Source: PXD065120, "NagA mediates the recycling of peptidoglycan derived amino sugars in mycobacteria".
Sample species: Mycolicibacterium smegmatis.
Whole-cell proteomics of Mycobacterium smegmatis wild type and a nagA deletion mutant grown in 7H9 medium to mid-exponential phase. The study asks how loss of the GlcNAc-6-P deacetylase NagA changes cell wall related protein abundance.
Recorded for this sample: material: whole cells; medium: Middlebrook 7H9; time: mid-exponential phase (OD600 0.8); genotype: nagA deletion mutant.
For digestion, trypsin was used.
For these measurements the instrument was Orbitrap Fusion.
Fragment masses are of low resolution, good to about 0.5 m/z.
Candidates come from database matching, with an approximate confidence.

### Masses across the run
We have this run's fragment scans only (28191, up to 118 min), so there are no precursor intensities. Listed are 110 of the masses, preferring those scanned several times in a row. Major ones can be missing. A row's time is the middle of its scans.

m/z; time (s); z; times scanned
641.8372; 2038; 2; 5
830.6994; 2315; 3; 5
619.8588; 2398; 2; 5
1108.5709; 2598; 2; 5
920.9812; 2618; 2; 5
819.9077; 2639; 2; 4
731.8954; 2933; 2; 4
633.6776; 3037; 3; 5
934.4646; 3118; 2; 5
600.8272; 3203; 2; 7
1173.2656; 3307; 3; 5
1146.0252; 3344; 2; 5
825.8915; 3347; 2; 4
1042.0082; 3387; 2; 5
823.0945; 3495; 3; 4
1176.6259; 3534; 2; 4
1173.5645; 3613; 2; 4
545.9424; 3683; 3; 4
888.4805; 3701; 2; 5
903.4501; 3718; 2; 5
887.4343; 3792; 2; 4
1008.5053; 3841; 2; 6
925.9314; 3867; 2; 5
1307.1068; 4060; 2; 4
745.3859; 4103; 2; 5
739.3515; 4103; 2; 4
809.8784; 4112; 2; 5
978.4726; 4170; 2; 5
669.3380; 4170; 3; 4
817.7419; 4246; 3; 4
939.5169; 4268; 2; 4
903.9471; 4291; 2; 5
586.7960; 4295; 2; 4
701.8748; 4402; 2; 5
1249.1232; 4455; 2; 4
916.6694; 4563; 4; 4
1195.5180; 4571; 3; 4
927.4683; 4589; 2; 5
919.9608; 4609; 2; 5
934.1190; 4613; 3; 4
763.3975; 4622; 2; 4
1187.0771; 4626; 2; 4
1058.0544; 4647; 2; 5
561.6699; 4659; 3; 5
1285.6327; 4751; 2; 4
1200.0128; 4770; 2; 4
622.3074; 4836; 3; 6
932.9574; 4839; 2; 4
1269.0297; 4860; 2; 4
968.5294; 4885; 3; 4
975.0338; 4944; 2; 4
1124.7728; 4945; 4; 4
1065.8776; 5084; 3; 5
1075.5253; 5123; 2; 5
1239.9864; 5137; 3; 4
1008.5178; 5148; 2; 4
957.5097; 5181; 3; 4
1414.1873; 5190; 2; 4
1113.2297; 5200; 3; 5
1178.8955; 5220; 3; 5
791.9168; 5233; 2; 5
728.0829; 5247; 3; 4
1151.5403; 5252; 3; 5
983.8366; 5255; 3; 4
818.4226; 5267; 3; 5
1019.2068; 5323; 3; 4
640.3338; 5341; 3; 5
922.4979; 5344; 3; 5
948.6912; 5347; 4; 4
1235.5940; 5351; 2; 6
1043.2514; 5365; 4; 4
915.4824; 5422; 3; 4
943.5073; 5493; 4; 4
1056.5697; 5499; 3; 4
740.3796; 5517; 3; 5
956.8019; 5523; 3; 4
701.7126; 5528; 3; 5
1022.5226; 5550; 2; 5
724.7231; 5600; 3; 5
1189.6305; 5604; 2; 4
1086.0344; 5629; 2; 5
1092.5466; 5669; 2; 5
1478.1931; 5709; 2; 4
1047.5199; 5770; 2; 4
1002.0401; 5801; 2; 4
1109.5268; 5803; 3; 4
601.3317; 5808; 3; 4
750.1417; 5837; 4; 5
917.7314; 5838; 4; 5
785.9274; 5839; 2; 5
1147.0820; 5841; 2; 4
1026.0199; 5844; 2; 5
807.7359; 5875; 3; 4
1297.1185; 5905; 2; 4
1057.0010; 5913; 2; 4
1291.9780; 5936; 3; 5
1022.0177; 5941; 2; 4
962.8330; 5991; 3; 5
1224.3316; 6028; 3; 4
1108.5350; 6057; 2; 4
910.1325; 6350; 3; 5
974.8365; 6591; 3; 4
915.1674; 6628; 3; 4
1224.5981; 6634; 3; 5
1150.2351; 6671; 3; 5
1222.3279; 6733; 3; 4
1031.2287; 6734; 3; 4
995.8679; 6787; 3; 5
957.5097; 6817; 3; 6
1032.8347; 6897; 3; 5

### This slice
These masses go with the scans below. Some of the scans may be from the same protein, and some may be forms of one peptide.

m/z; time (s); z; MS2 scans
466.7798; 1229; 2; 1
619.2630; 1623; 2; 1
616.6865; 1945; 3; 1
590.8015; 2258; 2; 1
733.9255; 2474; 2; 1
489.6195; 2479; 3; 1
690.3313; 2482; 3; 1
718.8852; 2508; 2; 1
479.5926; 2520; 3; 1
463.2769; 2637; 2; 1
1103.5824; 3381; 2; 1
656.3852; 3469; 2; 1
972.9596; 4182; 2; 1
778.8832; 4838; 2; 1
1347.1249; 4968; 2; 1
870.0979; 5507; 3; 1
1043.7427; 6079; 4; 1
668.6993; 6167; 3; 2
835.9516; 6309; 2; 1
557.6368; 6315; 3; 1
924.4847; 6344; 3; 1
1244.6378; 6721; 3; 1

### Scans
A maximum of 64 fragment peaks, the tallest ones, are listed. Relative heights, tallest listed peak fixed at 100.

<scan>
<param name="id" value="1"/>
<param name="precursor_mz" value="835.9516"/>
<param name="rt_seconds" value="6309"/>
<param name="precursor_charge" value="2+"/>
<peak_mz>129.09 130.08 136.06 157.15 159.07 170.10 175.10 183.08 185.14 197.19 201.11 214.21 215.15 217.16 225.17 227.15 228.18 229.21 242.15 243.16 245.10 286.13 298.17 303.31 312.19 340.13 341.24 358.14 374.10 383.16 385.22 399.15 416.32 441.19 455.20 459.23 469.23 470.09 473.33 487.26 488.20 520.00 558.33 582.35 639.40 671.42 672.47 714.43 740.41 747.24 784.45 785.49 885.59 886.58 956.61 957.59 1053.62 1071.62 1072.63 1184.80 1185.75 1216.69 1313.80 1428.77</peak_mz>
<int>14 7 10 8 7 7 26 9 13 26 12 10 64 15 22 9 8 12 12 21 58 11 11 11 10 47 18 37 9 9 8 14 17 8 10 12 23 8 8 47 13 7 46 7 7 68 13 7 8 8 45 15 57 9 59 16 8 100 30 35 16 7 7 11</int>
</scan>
Explained peaks: 157.15 [y1-H2O]; 175.10 [y1]; 215.15 [a2]; 225.17 [b2-H2O]; 243.16 [b2]; 286.13 [y2-NH3]; 303.31 [y2]; 340.13 [b3-H2O]; 358.14 [b3]; 399.15 [y3-NH3]; 416.32 [y3]; 459.23 [a4]; 469.23 [b4-H2O]; 470.09 [b4-H2O iso1]; 487.26 [b4 or y4]; 558.33 [y5]; 582.35 [b5-H2O]; 671.42 [y6]; 672.47 [y6 iso1]; 784.45 [y7]; 785.49 [y7 iso1]; 885.59 [y8]; 886.58 [y8 iso1]; 956.61 [y9]; 957.59 [y9 iso1]; 1053.62 [y10-H2O]; 1071.62 [y10]; 1072.63 [y10 iso1]; 1184.80 [y11]; 1185.75 [y11 iso1]; 1313.80 [y12]; 1428.77 [y13]
Interpretation: EIDELDATIIAAIQR
Reliability: 99%

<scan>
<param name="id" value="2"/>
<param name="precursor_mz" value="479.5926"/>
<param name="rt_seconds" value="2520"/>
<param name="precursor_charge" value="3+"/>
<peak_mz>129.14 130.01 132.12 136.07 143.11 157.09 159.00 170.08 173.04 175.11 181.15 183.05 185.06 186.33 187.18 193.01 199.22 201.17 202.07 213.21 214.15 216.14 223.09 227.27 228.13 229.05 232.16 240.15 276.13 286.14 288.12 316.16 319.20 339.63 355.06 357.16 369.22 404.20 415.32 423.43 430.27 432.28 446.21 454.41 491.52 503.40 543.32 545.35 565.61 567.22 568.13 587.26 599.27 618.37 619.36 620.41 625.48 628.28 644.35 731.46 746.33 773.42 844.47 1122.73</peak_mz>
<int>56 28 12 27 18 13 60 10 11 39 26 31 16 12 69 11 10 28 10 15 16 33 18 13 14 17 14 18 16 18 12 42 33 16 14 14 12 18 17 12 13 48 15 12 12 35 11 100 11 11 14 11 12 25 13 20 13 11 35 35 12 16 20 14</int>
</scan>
Explained peaks: 129.14 [y1-H2O]; 136.07 [Imm-Y]; 159.00 [a2]; 187.18 [b2]; 276.13 [y2]; 404.20 [y3]; 503.40 [y4]; 618.37 [y5]; 619.36 [y5 iso1]; 731.46 [y6]; 844.47 [y7]; 1122.73 [y9]
Interpretation: VSQYDIIDVKEK
Reliability: 99%

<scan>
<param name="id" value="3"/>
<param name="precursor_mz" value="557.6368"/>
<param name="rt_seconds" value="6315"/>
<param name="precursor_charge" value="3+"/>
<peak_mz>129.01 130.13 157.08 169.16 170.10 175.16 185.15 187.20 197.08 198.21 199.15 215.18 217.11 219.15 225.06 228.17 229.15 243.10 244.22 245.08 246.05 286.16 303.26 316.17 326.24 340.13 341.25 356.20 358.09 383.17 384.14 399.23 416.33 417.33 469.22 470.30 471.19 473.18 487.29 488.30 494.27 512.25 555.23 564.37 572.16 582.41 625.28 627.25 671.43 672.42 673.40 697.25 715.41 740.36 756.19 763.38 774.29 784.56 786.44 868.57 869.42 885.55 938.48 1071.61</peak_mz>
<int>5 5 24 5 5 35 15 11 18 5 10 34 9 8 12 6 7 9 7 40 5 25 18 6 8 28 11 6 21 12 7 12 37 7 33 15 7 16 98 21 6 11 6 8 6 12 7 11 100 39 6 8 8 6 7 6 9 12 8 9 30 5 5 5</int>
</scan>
Same neutral mass as scan 1, in a different charge state and at about the same time. The peaks in common include scan 1's b2, y1, y2, y3, y6, y7, y8 and y10.
Explained peaks: 157.08 [y1-H2O]; 175.16 [y1]; 215.18 [a2]; 243.10 [b2]; 286.16 [y2-NH3]; 303.26 [y2]; 340.13 [b3-H2O]; 399.23 [y3-NH3]; 416.33 [y3]; 417.33 [y3 iso1]; 469.22 [b4-H2O]; 487.29 [y4 or b4]; 582.41 [b5-H2O]; 671.43 [y6]; 672.42 [y6 iso1]; 697.25 [b6-H2O]; 715.41 [b6]; 784.56 [y7]; 786.44 [b7]; 868.57 [y8-NH3]; 869.42 [b8-H2O]; 885.55 [y8]; 1071.61 [y10]
Interpretation: EIDELDATIIAAIQR
Reliability: 99%

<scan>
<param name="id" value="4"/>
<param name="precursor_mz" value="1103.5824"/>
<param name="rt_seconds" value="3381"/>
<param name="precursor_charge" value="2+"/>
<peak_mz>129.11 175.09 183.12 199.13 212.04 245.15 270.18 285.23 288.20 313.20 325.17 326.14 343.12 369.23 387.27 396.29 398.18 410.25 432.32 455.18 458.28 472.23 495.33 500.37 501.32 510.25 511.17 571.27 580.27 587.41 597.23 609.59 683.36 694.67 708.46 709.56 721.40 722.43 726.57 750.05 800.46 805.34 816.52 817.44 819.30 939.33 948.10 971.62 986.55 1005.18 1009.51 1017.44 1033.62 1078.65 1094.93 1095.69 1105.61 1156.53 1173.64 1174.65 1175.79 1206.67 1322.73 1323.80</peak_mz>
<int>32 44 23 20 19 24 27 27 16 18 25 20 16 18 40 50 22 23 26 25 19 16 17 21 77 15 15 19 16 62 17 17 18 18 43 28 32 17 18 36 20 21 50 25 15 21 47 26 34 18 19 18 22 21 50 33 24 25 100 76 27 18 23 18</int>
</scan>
Explained peaks: 175.09 [y1]; 199.13 [b2]; 285.23 [a3]; 313.20 [b3]; 410.25 [b4]; 432.32 [y3]; 495.33 [a5]; 580.27 [b6]; 587.41 [y11(2+)]; 708.46 [b7]; 750.05 [y14(2+)]; 816.52 [y7]; 817.44 [y7 iso1]; 971.62 [y9-NH3]; 1033.62 [b10]; 1094.93 [precursor-H2O(2+)]; 1173.64 [y11]; 1174.65 [y11 iso1]
Interpretation: VVNPLGQPIDGQGDIAAETRR
Reliability: 99%

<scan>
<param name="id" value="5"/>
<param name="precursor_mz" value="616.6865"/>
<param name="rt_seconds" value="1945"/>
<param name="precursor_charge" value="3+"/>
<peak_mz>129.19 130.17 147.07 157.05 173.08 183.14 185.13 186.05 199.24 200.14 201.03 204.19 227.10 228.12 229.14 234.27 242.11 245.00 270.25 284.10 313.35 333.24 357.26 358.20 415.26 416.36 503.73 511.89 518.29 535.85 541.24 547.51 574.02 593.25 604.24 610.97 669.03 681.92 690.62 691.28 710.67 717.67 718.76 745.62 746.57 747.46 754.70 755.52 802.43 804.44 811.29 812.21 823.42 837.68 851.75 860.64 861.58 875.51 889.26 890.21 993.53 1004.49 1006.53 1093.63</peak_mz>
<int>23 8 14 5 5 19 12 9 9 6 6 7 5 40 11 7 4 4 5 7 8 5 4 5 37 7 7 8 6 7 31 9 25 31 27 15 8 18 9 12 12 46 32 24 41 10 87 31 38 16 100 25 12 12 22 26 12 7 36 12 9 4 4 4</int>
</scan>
Explained peaks: 129.19 [b2 or y1-H2O]; 147.07 [y1]; 204.19 [y2]; 228.12 [b3]; 358.20 [y4]; 415.26 [y5]; 416.36 [y5 iso1]; 541.24 [y16(3+)]; 574.02 [y17(3+)]; 593.25 [y18(3+)]; 717.67 [b14(2+)]; 754.70 [y15(2+)]; 811.29 [y16(2+)]; 823.42 [b17(2+)]; 851.75 [b18(2+) or y17-H2O(2+)]; 860.64 [y17(2+)]; 889.26 [y18(2+)]
Interpretation: AGVIATSLRPRPVDGPGGK
Reliability: 99%

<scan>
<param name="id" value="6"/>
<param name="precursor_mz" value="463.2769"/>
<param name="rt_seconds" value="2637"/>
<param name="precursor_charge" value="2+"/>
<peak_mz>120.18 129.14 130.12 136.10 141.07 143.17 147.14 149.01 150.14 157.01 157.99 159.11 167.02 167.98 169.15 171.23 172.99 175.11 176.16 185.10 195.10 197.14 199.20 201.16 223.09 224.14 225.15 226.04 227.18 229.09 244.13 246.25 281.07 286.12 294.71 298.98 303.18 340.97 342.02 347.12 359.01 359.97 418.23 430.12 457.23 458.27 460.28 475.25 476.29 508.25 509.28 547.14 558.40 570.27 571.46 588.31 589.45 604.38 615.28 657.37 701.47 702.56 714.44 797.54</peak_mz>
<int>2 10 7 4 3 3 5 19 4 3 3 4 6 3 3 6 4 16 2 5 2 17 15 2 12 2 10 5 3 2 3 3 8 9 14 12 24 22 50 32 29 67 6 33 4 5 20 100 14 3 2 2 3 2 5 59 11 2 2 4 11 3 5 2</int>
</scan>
Explained peaks: 129.14 [y1-H2O]; 147.14 [y1]; 197.14 [a2]; 225.15 [b2]; 294.71 [y5(2+)]; 303.18 [y2]; 418.23 [y3]; 457.23 [y4-H2O]; 458.27 [y4-NH3]; 475.25 [y4]; 476.29 [y4 iso1]; 508.25 [b5]; 570.27 [y5-H2O]; 588.31 [y5]; 589.45 [y5 iso1]; 701.47 [y6]; 702.56 [y6 iso1]; 797.54 [y7-NH3]
Interpretation: [Gln->pyro-Glu]-QLIIGDRK
Reliability: 99%

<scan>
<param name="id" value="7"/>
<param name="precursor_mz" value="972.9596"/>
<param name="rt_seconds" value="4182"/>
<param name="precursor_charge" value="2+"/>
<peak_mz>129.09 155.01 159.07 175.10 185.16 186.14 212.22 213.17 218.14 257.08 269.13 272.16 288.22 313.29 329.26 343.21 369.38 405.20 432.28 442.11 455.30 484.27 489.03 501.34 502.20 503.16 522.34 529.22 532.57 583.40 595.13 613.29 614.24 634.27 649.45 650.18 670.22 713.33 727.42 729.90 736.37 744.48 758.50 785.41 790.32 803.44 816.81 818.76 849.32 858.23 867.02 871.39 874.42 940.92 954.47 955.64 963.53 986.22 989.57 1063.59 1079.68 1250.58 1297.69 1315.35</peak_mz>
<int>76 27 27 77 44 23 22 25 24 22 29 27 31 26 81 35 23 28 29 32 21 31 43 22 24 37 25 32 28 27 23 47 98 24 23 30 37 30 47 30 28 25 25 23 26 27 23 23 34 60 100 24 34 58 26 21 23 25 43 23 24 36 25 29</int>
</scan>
Explained peaks: 175.10 [y1]; 185.16 [a2]; 213.17 [b2]; 272.16 [y2]; 329.26 [y3]; 670.22 [y6]; 727.42 [y7]; 867.02 [y17(2+)]; 874.42 [y8]; 989.57 [y9]; 1250.58 [y11]
Interpretation: VLPGGTGLTC[Carbamidomethyl]DFGPEDGPR
Reliability: 99%

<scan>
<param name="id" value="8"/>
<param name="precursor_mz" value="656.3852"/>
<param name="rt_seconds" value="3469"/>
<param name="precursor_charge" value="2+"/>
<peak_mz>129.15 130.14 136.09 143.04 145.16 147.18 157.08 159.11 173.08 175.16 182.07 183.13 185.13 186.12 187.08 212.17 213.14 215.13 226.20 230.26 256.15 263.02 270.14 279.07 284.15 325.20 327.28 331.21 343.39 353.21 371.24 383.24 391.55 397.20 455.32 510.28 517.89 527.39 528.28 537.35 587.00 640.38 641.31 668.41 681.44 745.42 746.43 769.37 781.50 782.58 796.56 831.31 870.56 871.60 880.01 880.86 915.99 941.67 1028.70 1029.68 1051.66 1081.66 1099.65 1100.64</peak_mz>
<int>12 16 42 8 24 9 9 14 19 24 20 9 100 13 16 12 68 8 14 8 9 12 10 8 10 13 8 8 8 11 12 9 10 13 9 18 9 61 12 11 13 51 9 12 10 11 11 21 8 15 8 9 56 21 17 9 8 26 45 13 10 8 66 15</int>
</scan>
Explained peaks: 157.08 [y1-H2O]; 175.16 [y1]; 185.13 [a2]; 213.14 [b2]; 256.15 [a3 or y2-H2O]; 284.15 [b3]; 331.21 [y3]; 343.39 [a4]; 353.21 [b4-H2O]; 371.24 [b4]; 510.28 [y5-NH3]; 527.39 [y5]; 528.28 [y5 iso1]; 640.38 [y6]; 641.31 [y6 iso1]; 769.37 [y7]; 870.56 [y8]; 871.60 [y8 iso1]; 941.67 [y9]; 1028.70 [y10]; 1029.68 [y10 iso1]; 1081.66 [y11-H2O]; 1099.65 [y11]; 1100.64 [y11 iso1]
Interpretation: VLASATELPVGVR
Reliability: 99%

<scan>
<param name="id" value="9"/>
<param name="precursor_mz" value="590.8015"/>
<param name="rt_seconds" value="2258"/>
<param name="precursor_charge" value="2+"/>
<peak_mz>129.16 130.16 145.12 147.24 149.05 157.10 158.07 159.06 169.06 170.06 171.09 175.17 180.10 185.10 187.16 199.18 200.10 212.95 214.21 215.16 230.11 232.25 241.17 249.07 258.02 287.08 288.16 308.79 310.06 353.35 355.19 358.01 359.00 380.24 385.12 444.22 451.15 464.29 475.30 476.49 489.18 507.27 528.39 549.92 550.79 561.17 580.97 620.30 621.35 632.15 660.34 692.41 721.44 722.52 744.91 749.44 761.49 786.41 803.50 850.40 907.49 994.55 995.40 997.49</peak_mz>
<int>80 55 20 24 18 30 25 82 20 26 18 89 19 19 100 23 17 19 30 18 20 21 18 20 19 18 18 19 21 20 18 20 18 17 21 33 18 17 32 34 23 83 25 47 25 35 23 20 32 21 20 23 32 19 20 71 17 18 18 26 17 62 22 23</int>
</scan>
Explained peaks: 157.10 [y1-H2O]; 159.06 [a2]; 169.06 [b2-H2O]; 175.17 [y1]; 187.16 [b2]; 507.27 [y5]; 561.17 [b6]; 620.30 [y6]; 721.44 [y7]; 722.52 [y7 iso1]; 850.40 [y8]; 907.49 [y9]; 994.55 [y10]; 995.40 [y10 iso1]
Interpretation: VSSGETIGFGAR
Reliability: 99%

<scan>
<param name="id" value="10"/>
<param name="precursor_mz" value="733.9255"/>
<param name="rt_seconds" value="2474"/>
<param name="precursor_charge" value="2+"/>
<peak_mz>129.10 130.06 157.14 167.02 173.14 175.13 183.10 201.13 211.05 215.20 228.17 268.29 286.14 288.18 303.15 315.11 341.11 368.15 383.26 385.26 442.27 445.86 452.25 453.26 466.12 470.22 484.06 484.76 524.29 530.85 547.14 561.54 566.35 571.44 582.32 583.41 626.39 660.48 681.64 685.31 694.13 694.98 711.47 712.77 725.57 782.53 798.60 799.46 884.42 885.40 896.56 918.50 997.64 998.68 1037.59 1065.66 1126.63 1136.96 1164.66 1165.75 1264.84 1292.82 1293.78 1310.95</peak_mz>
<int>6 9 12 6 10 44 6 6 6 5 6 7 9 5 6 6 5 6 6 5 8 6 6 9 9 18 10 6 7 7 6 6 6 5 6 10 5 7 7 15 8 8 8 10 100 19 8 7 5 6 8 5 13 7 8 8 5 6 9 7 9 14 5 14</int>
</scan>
Explained peaks: 129.10 [a1]; 157.14 [y1-H2O]; 175.13 [y1]; 211.05 [b2-NH3]; 228.17 [b2]; 286.14 [y2-NH3]; 303.15 [y2]; 385.26 [y3-NH3]; 442.27 [a4]; 452.25 [b4-H2O]; 453.26 [b4-NH3]; 470.22 [b4]; 484.06 [b9(2+)]; 566.35 [b5-NH3]; 571.44 [y5-NH3]; 583.41 [b5]; 685.31 [y6]; 711.47 [b6]; 782.53 [b7]; 997.64 [y9]; 998.68 [y9 iso1]; 1065.66 [b10]; 1126.63 [y10]; 1164.66 [b11]; 1165.75 [b11 iso1]; 1264.84 [a12]; 1292.82 [b12]; 1310.95 [y12]
Interpretation: RALELQAPSVVQR
Reliability: 99%

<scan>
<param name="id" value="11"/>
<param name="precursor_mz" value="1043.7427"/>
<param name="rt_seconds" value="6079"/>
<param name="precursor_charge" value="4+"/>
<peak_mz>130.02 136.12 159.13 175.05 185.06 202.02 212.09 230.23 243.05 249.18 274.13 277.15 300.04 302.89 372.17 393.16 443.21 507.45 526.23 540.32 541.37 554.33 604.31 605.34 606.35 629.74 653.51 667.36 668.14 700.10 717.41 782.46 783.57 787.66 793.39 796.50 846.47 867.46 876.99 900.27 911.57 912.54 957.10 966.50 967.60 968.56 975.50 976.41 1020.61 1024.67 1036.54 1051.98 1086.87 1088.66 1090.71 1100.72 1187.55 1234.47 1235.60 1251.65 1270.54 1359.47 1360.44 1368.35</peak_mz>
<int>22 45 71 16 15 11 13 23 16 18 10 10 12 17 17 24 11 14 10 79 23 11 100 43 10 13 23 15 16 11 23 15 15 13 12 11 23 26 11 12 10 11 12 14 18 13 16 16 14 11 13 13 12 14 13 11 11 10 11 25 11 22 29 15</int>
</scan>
Explained peaks: 136.12 [Imm-Y]; 159.13 [Imm-W]; 175.05 [y1]; 302.89 [y6(2+)]; 554.33 [b5]; 604.31 [y6]; 605.34 [y6 iso1]; 667.36 [b6]; 668.14 [b13(2+)]; 717.41 [y7]; 796.50 [b7]; 846.47 [y8]; 867.46 [b8]; 966.50 [b9]; 975.50 [y9]; 1088.66 [y10]; 1100.72 [b22(2+)]; 1235.60 [b12]; 1251.65 [y11]; 1368.35 [b27(2+)]
Interpretation: MLTHAIEAVGPDVLANTHQSGGGEDFSWYLEEIPGAM[Oxidation]GR
Reliability: 90%

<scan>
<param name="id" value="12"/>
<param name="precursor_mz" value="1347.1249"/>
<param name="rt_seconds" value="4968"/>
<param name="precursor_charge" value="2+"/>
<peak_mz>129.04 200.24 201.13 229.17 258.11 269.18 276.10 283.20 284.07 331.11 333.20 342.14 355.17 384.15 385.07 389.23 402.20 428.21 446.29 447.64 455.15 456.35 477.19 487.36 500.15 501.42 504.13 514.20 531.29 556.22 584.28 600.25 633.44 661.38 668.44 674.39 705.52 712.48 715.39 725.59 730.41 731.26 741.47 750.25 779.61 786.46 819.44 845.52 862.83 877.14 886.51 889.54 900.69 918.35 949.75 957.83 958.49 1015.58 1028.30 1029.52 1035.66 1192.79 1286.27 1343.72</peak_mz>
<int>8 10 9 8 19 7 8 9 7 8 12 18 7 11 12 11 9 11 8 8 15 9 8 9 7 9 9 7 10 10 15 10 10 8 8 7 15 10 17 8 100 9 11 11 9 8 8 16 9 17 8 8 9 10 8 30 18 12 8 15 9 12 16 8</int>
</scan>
Explained peaks: 129.04 [y1-H2O]; 258.11 [y2-H2O]; 276.10 [y2]; 333.20 [b3]; 389.23 [y3]; 633.44 [y5]; 730.41 [y6]; 731.26 [y6 iso1]; 750.25 [b8]; 819.44 [b9-H2O]; 845.52 [y7]; 918.35 [b10-H2O]; 958.49 [y8]; 1029.52 [y9]; 1035.66 [y20-H2O(2+) or b11]; 1343.72 [y12]
Interpretation: GFQASDGSSVVVSENAEALDPEDLEK
Reliability: 99%

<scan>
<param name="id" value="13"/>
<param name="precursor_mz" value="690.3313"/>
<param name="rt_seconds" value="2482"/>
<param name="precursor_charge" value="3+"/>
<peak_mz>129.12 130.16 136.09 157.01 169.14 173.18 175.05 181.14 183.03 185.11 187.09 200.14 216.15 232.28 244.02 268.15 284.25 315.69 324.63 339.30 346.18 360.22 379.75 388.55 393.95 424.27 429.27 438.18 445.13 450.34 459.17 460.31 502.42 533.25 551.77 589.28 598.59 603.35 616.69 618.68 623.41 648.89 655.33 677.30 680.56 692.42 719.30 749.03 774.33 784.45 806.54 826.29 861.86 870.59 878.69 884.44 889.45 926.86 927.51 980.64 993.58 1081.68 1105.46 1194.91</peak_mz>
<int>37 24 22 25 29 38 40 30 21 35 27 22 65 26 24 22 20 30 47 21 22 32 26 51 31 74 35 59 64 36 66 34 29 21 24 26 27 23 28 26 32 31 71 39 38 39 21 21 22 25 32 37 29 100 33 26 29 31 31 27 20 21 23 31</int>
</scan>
Explained peaks: 157.01 [y1-H2O]; 175.05 [y1]; 324.63 [b7(2+)]; 339.30 [b4 or y5(2+)]; 360.22 [b8(2+)]; 438.18 [b10(2+)]; 677.30 [y5]; 719.30 [b8]; 774.33 [y6-H2O]; 980.64 [y8]; 1081.68 [y9]
Interpretation: HSGGGDHAGVLTTSDFQNLR
Reliability: 90%

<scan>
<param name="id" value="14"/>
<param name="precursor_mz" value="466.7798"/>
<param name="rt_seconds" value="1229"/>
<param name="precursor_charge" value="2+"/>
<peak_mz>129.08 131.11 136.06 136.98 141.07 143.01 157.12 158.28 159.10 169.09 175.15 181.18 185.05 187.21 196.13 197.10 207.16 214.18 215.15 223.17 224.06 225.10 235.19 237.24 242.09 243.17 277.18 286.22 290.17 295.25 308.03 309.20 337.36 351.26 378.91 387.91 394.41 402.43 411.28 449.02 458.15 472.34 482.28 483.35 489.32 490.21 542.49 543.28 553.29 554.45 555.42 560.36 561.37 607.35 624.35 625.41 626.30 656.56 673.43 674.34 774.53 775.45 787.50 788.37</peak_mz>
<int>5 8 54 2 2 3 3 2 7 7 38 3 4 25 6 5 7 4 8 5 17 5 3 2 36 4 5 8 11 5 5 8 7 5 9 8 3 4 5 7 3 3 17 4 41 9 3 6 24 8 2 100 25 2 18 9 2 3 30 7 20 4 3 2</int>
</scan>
Explained peaks: 131.11 [a2]; 141.07 [b2-H2O]; 157.12 [y1-H2O]; 159.10 [b2]; 175.15 [y1]; 242.09 [b3-H2O]; 286.22 [y2-NH3]; 378.91 [y7-H2O(2+)]; 387.91 [y7(2+)]; 402.43 [y3]; 472.34 [y4-NH3]; 489.32 [y4]; 490.21 [y4 iso1]; 560.36 [y5]; 561.37 [y5 iso1]; 673.43 [y6]; 674.34 [y6 iso1]; 774.53 [y7]; 775.45 [y7 iso1]
Interpretation: GTTIASVKR
Reliability: 99%

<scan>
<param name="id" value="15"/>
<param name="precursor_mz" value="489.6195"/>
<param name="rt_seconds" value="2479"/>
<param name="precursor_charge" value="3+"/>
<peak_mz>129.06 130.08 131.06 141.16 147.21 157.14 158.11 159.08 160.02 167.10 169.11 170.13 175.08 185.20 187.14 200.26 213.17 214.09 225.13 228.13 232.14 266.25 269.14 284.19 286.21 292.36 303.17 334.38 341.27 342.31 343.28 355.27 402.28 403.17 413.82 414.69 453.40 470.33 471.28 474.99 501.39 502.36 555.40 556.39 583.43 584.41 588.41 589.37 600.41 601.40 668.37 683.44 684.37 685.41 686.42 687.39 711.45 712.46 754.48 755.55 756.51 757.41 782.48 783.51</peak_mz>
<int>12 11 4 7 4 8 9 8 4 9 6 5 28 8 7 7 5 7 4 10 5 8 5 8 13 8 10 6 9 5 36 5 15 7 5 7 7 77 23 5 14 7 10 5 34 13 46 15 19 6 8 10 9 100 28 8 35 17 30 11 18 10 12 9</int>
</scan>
Same neutral mass as scan 10, in a different charge state and at about the same time. The peaks in common include scan 10's b2, b4, b5, b6, b7, y1, y2 and y6.
Explained peaks: 129.06 [a1]; 157.14 [y1-H2O]; 158.11 [y1-NH3]; 175.08 [y1]; 200.26 [a2]; 228.13 [b2]; 286.21 [y2-NH3]; 292.36 [b5(2+)]; 303.17 [y2]; 341.27 [b3]; 343.28 [y6(2+)]; 402.28 [y3]; 470.33 [b4]; 471.28 [b4 iso1]; 501.39 [y4]; 583.43 [b5]; 584.41 [b5 iso1]; 588.41 [y5]; 589.37 [y5 iso1]; 668.37 [y6-NH3]; 685.41 [y6]; 686.42 [y6 iso1]; 711.45 [b6]; 712.46 [b6 iso1]; 756.51 [y7]; 757.41 [y7 iso1]; 782.48 [b7]
Interpretation: RALELQAPSVVQR
Reliability: 99%

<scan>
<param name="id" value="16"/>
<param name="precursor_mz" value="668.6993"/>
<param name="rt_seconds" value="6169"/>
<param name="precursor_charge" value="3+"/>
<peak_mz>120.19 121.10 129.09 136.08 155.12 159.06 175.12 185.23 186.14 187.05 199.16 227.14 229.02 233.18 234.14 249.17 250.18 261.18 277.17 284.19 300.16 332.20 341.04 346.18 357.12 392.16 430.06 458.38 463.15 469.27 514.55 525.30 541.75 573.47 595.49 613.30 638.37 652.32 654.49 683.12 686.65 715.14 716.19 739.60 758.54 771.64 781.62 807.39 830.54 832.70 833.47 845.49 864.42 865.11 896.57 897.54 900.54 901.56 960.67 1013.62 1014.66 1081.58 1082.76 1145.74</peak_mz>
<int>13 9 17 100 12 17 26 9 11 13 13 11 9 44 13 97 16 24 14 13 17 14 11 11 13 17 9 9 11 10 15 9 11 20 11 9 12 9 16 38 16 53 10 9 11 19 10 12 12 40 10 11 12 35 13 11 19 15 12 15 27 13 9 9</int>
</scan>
Explained peaks: 136.08 [Imm-Y]; 175.12 [y1]; 249.17 [a2]; 277.17 [b2]; 392.16 [b3]; 463.15 [b4]; 573.47 [y10(2+)]; 686.65 [y12(2+)]; 715.14 [y13(2+)]; 771.64 [y14(2+)]; 807.39 [y15(2+)]; 845.49 [y7]; 864.42 [y16(2+)]; 960.67 [y8]; 1145.74 [y10]
Interpretation: YIDALGPEGKDLAM[Oxidation]LLLR
Reliability: 99%

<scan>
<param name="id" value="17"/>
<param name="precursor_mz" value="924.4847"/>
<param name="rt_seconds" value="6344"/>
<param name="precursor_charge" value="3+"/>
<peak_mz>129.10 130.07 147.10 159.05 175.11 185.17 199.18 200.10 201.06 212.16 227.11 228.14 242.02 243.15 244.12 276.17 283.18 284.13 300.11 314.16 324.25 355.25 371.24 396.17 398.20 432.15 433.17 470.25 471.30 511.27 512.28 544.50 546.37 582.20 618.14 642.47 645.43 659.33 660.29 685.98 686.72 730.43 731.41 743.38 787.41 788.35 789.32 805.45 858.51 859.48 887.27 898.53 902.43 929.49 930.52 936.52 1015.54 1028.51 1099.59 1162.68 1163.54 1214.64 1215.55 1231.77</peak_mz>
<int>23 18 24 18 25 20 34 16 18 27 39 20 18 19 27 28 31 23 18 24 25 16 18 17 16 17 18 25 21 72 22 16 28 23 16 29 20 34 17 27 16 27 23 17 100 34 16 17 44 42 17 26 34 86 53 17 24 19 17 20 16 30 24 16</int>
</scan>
Explained peaks: 175.11 [y1]; 199.18 [a2]; 227.11 [b2]; 276.17 [y2]; 432.15 [y4]; 546.37 [y5]; 659.33 [y6]; 660.29 [y6 iso1]; 730.43 [y7]; 787.41 [y8]; 788.35 [y8 iso1]; 805.45 [y18(2+)]; 858.51 [y9]; 902.43 [b8]; 929.49 [y10]; 930.52 [y10 iso1]; 1015.54 [b9]; 1028.51 [y11]; 1099.59 [y12]; 1162.68 [b10]; 1163.54 [b10 iso1]; 1214.64 [y13]; 1215.55 [y13 iso1]
Interpretation: LIFQAAEELM[Oxidation]PGGAIDAVAAGALNGVTR
Reliability: 99%

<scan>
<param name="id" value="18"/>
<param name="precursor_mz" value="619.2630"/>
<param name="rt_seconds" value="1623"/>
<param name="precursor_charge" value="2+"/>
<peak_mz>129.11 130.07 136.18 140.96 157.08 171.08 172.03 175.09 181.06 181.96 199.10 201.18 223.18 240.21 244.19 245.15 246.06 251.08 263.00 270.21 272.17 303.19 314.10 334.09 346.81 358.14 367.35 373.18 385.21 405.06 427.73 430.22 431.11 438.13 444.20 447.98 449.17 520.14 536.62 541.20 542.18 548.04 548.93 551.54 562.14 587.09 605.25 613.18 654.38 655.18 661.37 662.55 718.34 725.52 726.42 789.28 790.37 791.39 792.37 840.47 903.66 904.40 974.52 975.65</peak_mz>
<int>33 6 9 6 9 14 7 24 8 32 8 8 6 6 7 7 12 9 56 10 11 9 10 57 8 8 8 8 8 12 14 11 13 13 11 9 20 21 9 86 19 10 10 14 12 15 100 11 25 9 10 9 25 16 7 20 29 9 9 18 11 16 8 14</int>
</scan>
Explained peaks: 157.08 [y1-H2O]; 175.09 [y1]; 303.19 [y5(2+)]; 334.09 [b3]; 431.11 [b4-H2O]; 449.17 [b4]; 520.14 [b5]; 605.25 [y5]; 718.34 [y6]; 789.28 [y7]; 904.40 [y8]
Interpretation: ADM[Oxidation]DALPM[Oxidation]ADR
Reliability: 99%

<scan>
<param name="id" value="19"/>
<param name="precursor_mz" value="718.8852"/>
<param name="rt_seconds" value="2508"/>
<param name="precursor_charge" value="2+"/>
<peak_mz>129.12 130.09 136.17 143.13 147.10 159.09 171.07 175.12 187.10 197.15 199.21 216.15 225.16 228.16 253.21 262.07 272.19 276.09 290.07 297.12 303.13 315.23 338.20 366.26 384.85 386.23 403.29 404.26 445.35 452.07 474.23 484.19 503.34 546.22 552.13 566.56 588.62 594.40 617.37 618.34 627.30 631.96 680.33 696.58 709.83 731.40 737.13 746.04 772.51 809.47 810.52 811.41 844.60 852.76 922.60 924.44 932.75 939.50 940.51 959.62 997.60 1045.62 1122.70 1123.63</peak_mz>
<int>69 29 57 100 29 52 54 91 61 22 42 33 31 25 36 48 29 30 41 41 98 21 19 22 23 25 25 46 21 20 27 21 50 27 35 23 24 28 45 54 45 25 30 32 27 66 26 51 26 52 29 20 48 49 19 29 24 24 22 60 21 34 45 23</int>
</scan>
The same neutral mass as scan 2, at another charge and at about the same time. The peaks in common include scan 2's b2, y2, y3, y4, y5, y6, y7 and y9.
Explained peaks: 129.12 [y1-H2O]; 136.17 [Imm-Y]; 147.10 [y1]; 159.09 [a2]; 187.10 [b2]; 276.09 [y2]; 297.12 [b3-H2O]; 315.23 [b3]; 366.26 [y6(2+)]; 386.23 [y3-H2O]; 404.26 [y3]; 503.34 [y4]; 618.34 [y5]; 709.83 [precursor-H2O(2+)]; 731.40 [y6]; 844.60 [y7]; 959.62 [y8]; 1122.70 [y9]; 1123.63 [y9 iso1]
Interpretation: VSQYDIIDVKEK
Reliability: 99%

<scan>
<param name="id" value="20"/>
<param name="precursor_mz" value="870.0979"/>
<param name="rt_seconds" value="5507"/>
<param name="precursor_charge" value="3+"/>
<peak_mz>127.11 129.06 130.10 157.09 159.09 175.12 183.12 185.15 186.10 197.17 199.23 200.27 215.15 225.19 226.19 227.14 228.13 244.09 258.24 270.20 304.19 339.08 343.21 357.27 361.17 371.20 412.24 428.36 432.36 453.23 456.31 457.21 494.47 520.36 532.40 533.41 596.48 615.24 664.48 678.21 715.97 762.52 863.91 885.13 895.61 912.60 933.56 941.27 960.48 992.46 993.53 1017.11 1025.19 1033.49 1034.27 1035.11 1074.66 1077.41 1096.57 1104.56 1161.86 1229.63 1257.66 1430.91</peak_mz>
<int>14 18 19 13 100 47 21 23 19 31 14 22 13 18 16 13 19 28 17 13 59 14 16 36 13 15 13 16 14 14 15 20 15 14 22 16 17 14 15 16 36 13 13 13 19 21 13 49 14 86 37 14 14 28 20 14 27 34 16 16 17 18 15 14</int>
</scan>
Explained peaks: 157.09 [y1-H2O]; 159.09 [Imm-W]; 175.12 [y1]; 270.20 [b3]; 304.19 [y2]; 456.31 [b4]; 532.40 [y4]; 863.91 [y14(2+)]; 912.60 [y15(2+)]; 941.27 [y16(2+)]; 992.46 [y8]; 993.53 [y8 iso1]; 1033.49 [y18(2+)]; 1077.41 [y19(2+)]; 1257.66 [y10]
Interpretation: LGVWSGQGPQLDLHQPTFDLDER
Reliability: 99%

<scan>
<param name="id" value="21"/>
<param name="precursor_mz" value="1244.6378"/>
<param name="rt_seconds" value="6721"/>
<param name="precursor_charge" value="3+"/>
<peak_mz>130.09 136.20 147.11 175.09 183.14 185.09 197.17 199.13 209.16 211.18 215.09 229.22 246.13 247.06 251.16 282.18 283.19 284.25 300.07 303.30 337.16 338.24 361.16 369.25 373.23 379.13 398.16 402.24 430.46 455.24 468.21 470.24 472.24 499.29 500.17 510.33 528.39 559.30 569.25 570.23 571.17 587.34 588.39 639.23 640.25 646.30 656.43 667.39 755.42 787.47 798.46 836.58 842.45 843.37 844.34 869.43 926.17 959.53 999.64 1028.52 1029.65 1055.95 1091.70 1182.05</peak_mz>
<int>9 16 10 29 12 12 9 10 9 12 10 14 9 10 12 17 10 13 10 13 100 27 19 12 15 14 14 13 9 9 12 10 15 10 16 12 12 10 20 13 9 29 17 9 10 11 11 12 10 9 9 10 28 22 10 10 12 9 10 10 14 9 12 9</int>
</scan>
Explained peaks: 136.20 [Imm-Y]; 175.09 [y1]; 209.16 [b2]; 303.30 [y2]; 337.16 [b3]; 373.23 [y6(2+)]; 402.24 [y3]; 472.24 [a4]; 499.29 [y4-H2O]; 500.17 [b4]; 559.30 [a5]; 569.25 [b5-H2O]; 587.34 [b5]; 646.30 [y5]; 842.45 [y7]; 1028.52 [y9]
Interpretation: [Gln->pyro-Glu]-QPQYSPLAVEEQVVAIFLGTQGHLDSVPVEDVQR
Reliability: 90%

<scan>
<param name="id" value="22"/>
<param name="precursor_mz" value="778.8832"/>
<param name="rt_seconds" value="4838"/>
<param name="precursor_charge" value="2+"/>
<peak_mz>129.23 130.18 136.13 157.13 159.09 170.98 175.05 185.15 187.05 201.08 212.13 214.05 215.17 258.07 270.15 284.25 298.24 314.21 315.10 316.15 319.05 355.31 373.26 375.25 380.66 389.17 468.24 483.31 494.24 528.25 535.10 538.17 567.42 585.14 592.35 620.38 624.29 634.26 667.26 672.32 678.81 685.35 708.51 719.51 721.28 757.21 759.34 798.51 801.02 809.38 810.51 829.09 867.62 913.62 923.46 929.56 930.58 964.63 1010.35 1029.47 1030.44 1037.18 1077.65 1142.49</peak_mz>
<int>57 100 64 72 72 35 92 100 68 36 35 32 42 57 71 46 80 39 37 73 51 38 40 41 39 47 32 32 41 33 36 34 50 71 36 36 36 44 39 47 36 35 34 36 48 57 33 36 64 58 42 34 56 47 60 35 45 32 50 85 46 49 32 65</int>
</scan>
Explained peaks: 136.13 [Imm-Y]; 157.13 [y1-H2O]; 175.05 [y1]; 201.08 [b2]; 316.15 [b3]; 375.25 [y3]; 528.25 [b5]; 538.17 [y4]; 667.26 [y5]; 678.81 [y12(2+)]; 809.38 [y7]; 1029.47 [y9]; 1030.44 [y9 iso1]; 1142.49 [y10]
Interpretation: LSDVLGYAAEYAER
Reliability: 99%

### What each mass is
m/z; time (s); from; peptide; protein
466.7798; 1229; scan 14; GTTIASVKR; atpA
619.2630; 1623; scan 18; ADM[Oxidation]DALPM[Oxidation]ADR; Amidohydrolase (A0QT41)
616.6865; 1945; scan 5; AGVIATSLRPRPVDGPGGK; Quinone oxidoreductase (A0R5Y8)
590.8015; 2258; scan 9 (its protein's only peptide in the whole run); VSSGETIGFGAR; dnaG (rests on one peptide)
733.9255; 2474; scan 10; RALELQAPSVVQR; atpA
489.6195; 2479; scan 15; RALELQAPSVVQR; atpA
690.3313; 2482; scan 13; HSGGGDHAGVLTTSDFQNLR; Transferase (A0QNW1)
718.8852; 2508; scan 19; VSQYDIIDVKEK; rpsD
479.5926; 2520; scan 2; VSQYDIIDVKEK; rpsD
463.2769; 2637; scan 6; [Gln->pyro-Glu]-QLIIGDRK; atpA
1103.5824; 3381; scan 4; VVNPLGQPIDGQGDIAAETRR; atpA
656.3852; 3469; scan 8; VLASATELPVGVR; Amidohydrolase (A0QT41)
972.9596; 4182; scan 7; VLPGGTGLTC[Carbamidomethyl]DFGPEDGPR; Amidohydrolase (A0QT41)
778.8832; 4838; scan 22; LSDVLGYAAEYAER; Transferase (A0QNW1)
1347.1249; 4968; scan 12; GFQASDGSSVVVSENAEALDPEDLEK; atpA
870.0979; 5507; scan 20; LGVWSGQGPQLDLHQPTFDLDER; Amidohydrolase (A0QT41)
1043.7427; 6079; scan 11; MLTHAIEAVGPDVLANTHQSGGGEDFSWYLEEIPGAM[Oxidation]GR; Amidohydrolase (A0QT41)
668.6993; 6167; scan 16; YIDALGPEGKDLAM[Oxidation]LLLR; MSMEG_5536
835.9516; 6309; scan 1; EIDELDATIIAAIQR; MSMEG_5536
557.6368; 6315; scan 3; EIDELDATIIAAIQR; MSMEG_5536
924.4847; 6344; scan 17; LIFQAAEELM[Oxidation]PGGAIDAVAAGALNGVTR; Amidohydrolase (A0QT41)
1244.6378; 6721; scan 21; [Gln->pyro-Glu]-QPQYSPLAVEEQVVAIFLGTQGHLDSVPVEDVQR; atpA

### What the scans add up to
- Scans 1, 3 and 16: 2 peptides of Intracellular chorismate mutase (MSMEG_5536, A0R3N5). These scans cover residues 33-47 and 79-96 of its 104 residues.
- Scans 4, 6, 10, 12, 14, 15 and 21: 6 peptides of ATP synthase subunit alpha (atpA, A0R202). These scans cover residues 110-142, 168-175, 213-221, 433-466 and 510-535 of its 548 residues.
- Scans 7, 8, 11, 17, 18 and 20: 6 peptides of Amidohydrolase (MSMEG_1703, A0QT41). These scans cover residues 57-75, 80-90, 121-161 and 311-372 of its 390 residues.
- Scans 13 and 22: 2 peptides of Transferase (MSMEG_0184, A0QNW1). These scans cover residues 130-143 and 236-255 of its 590 residues.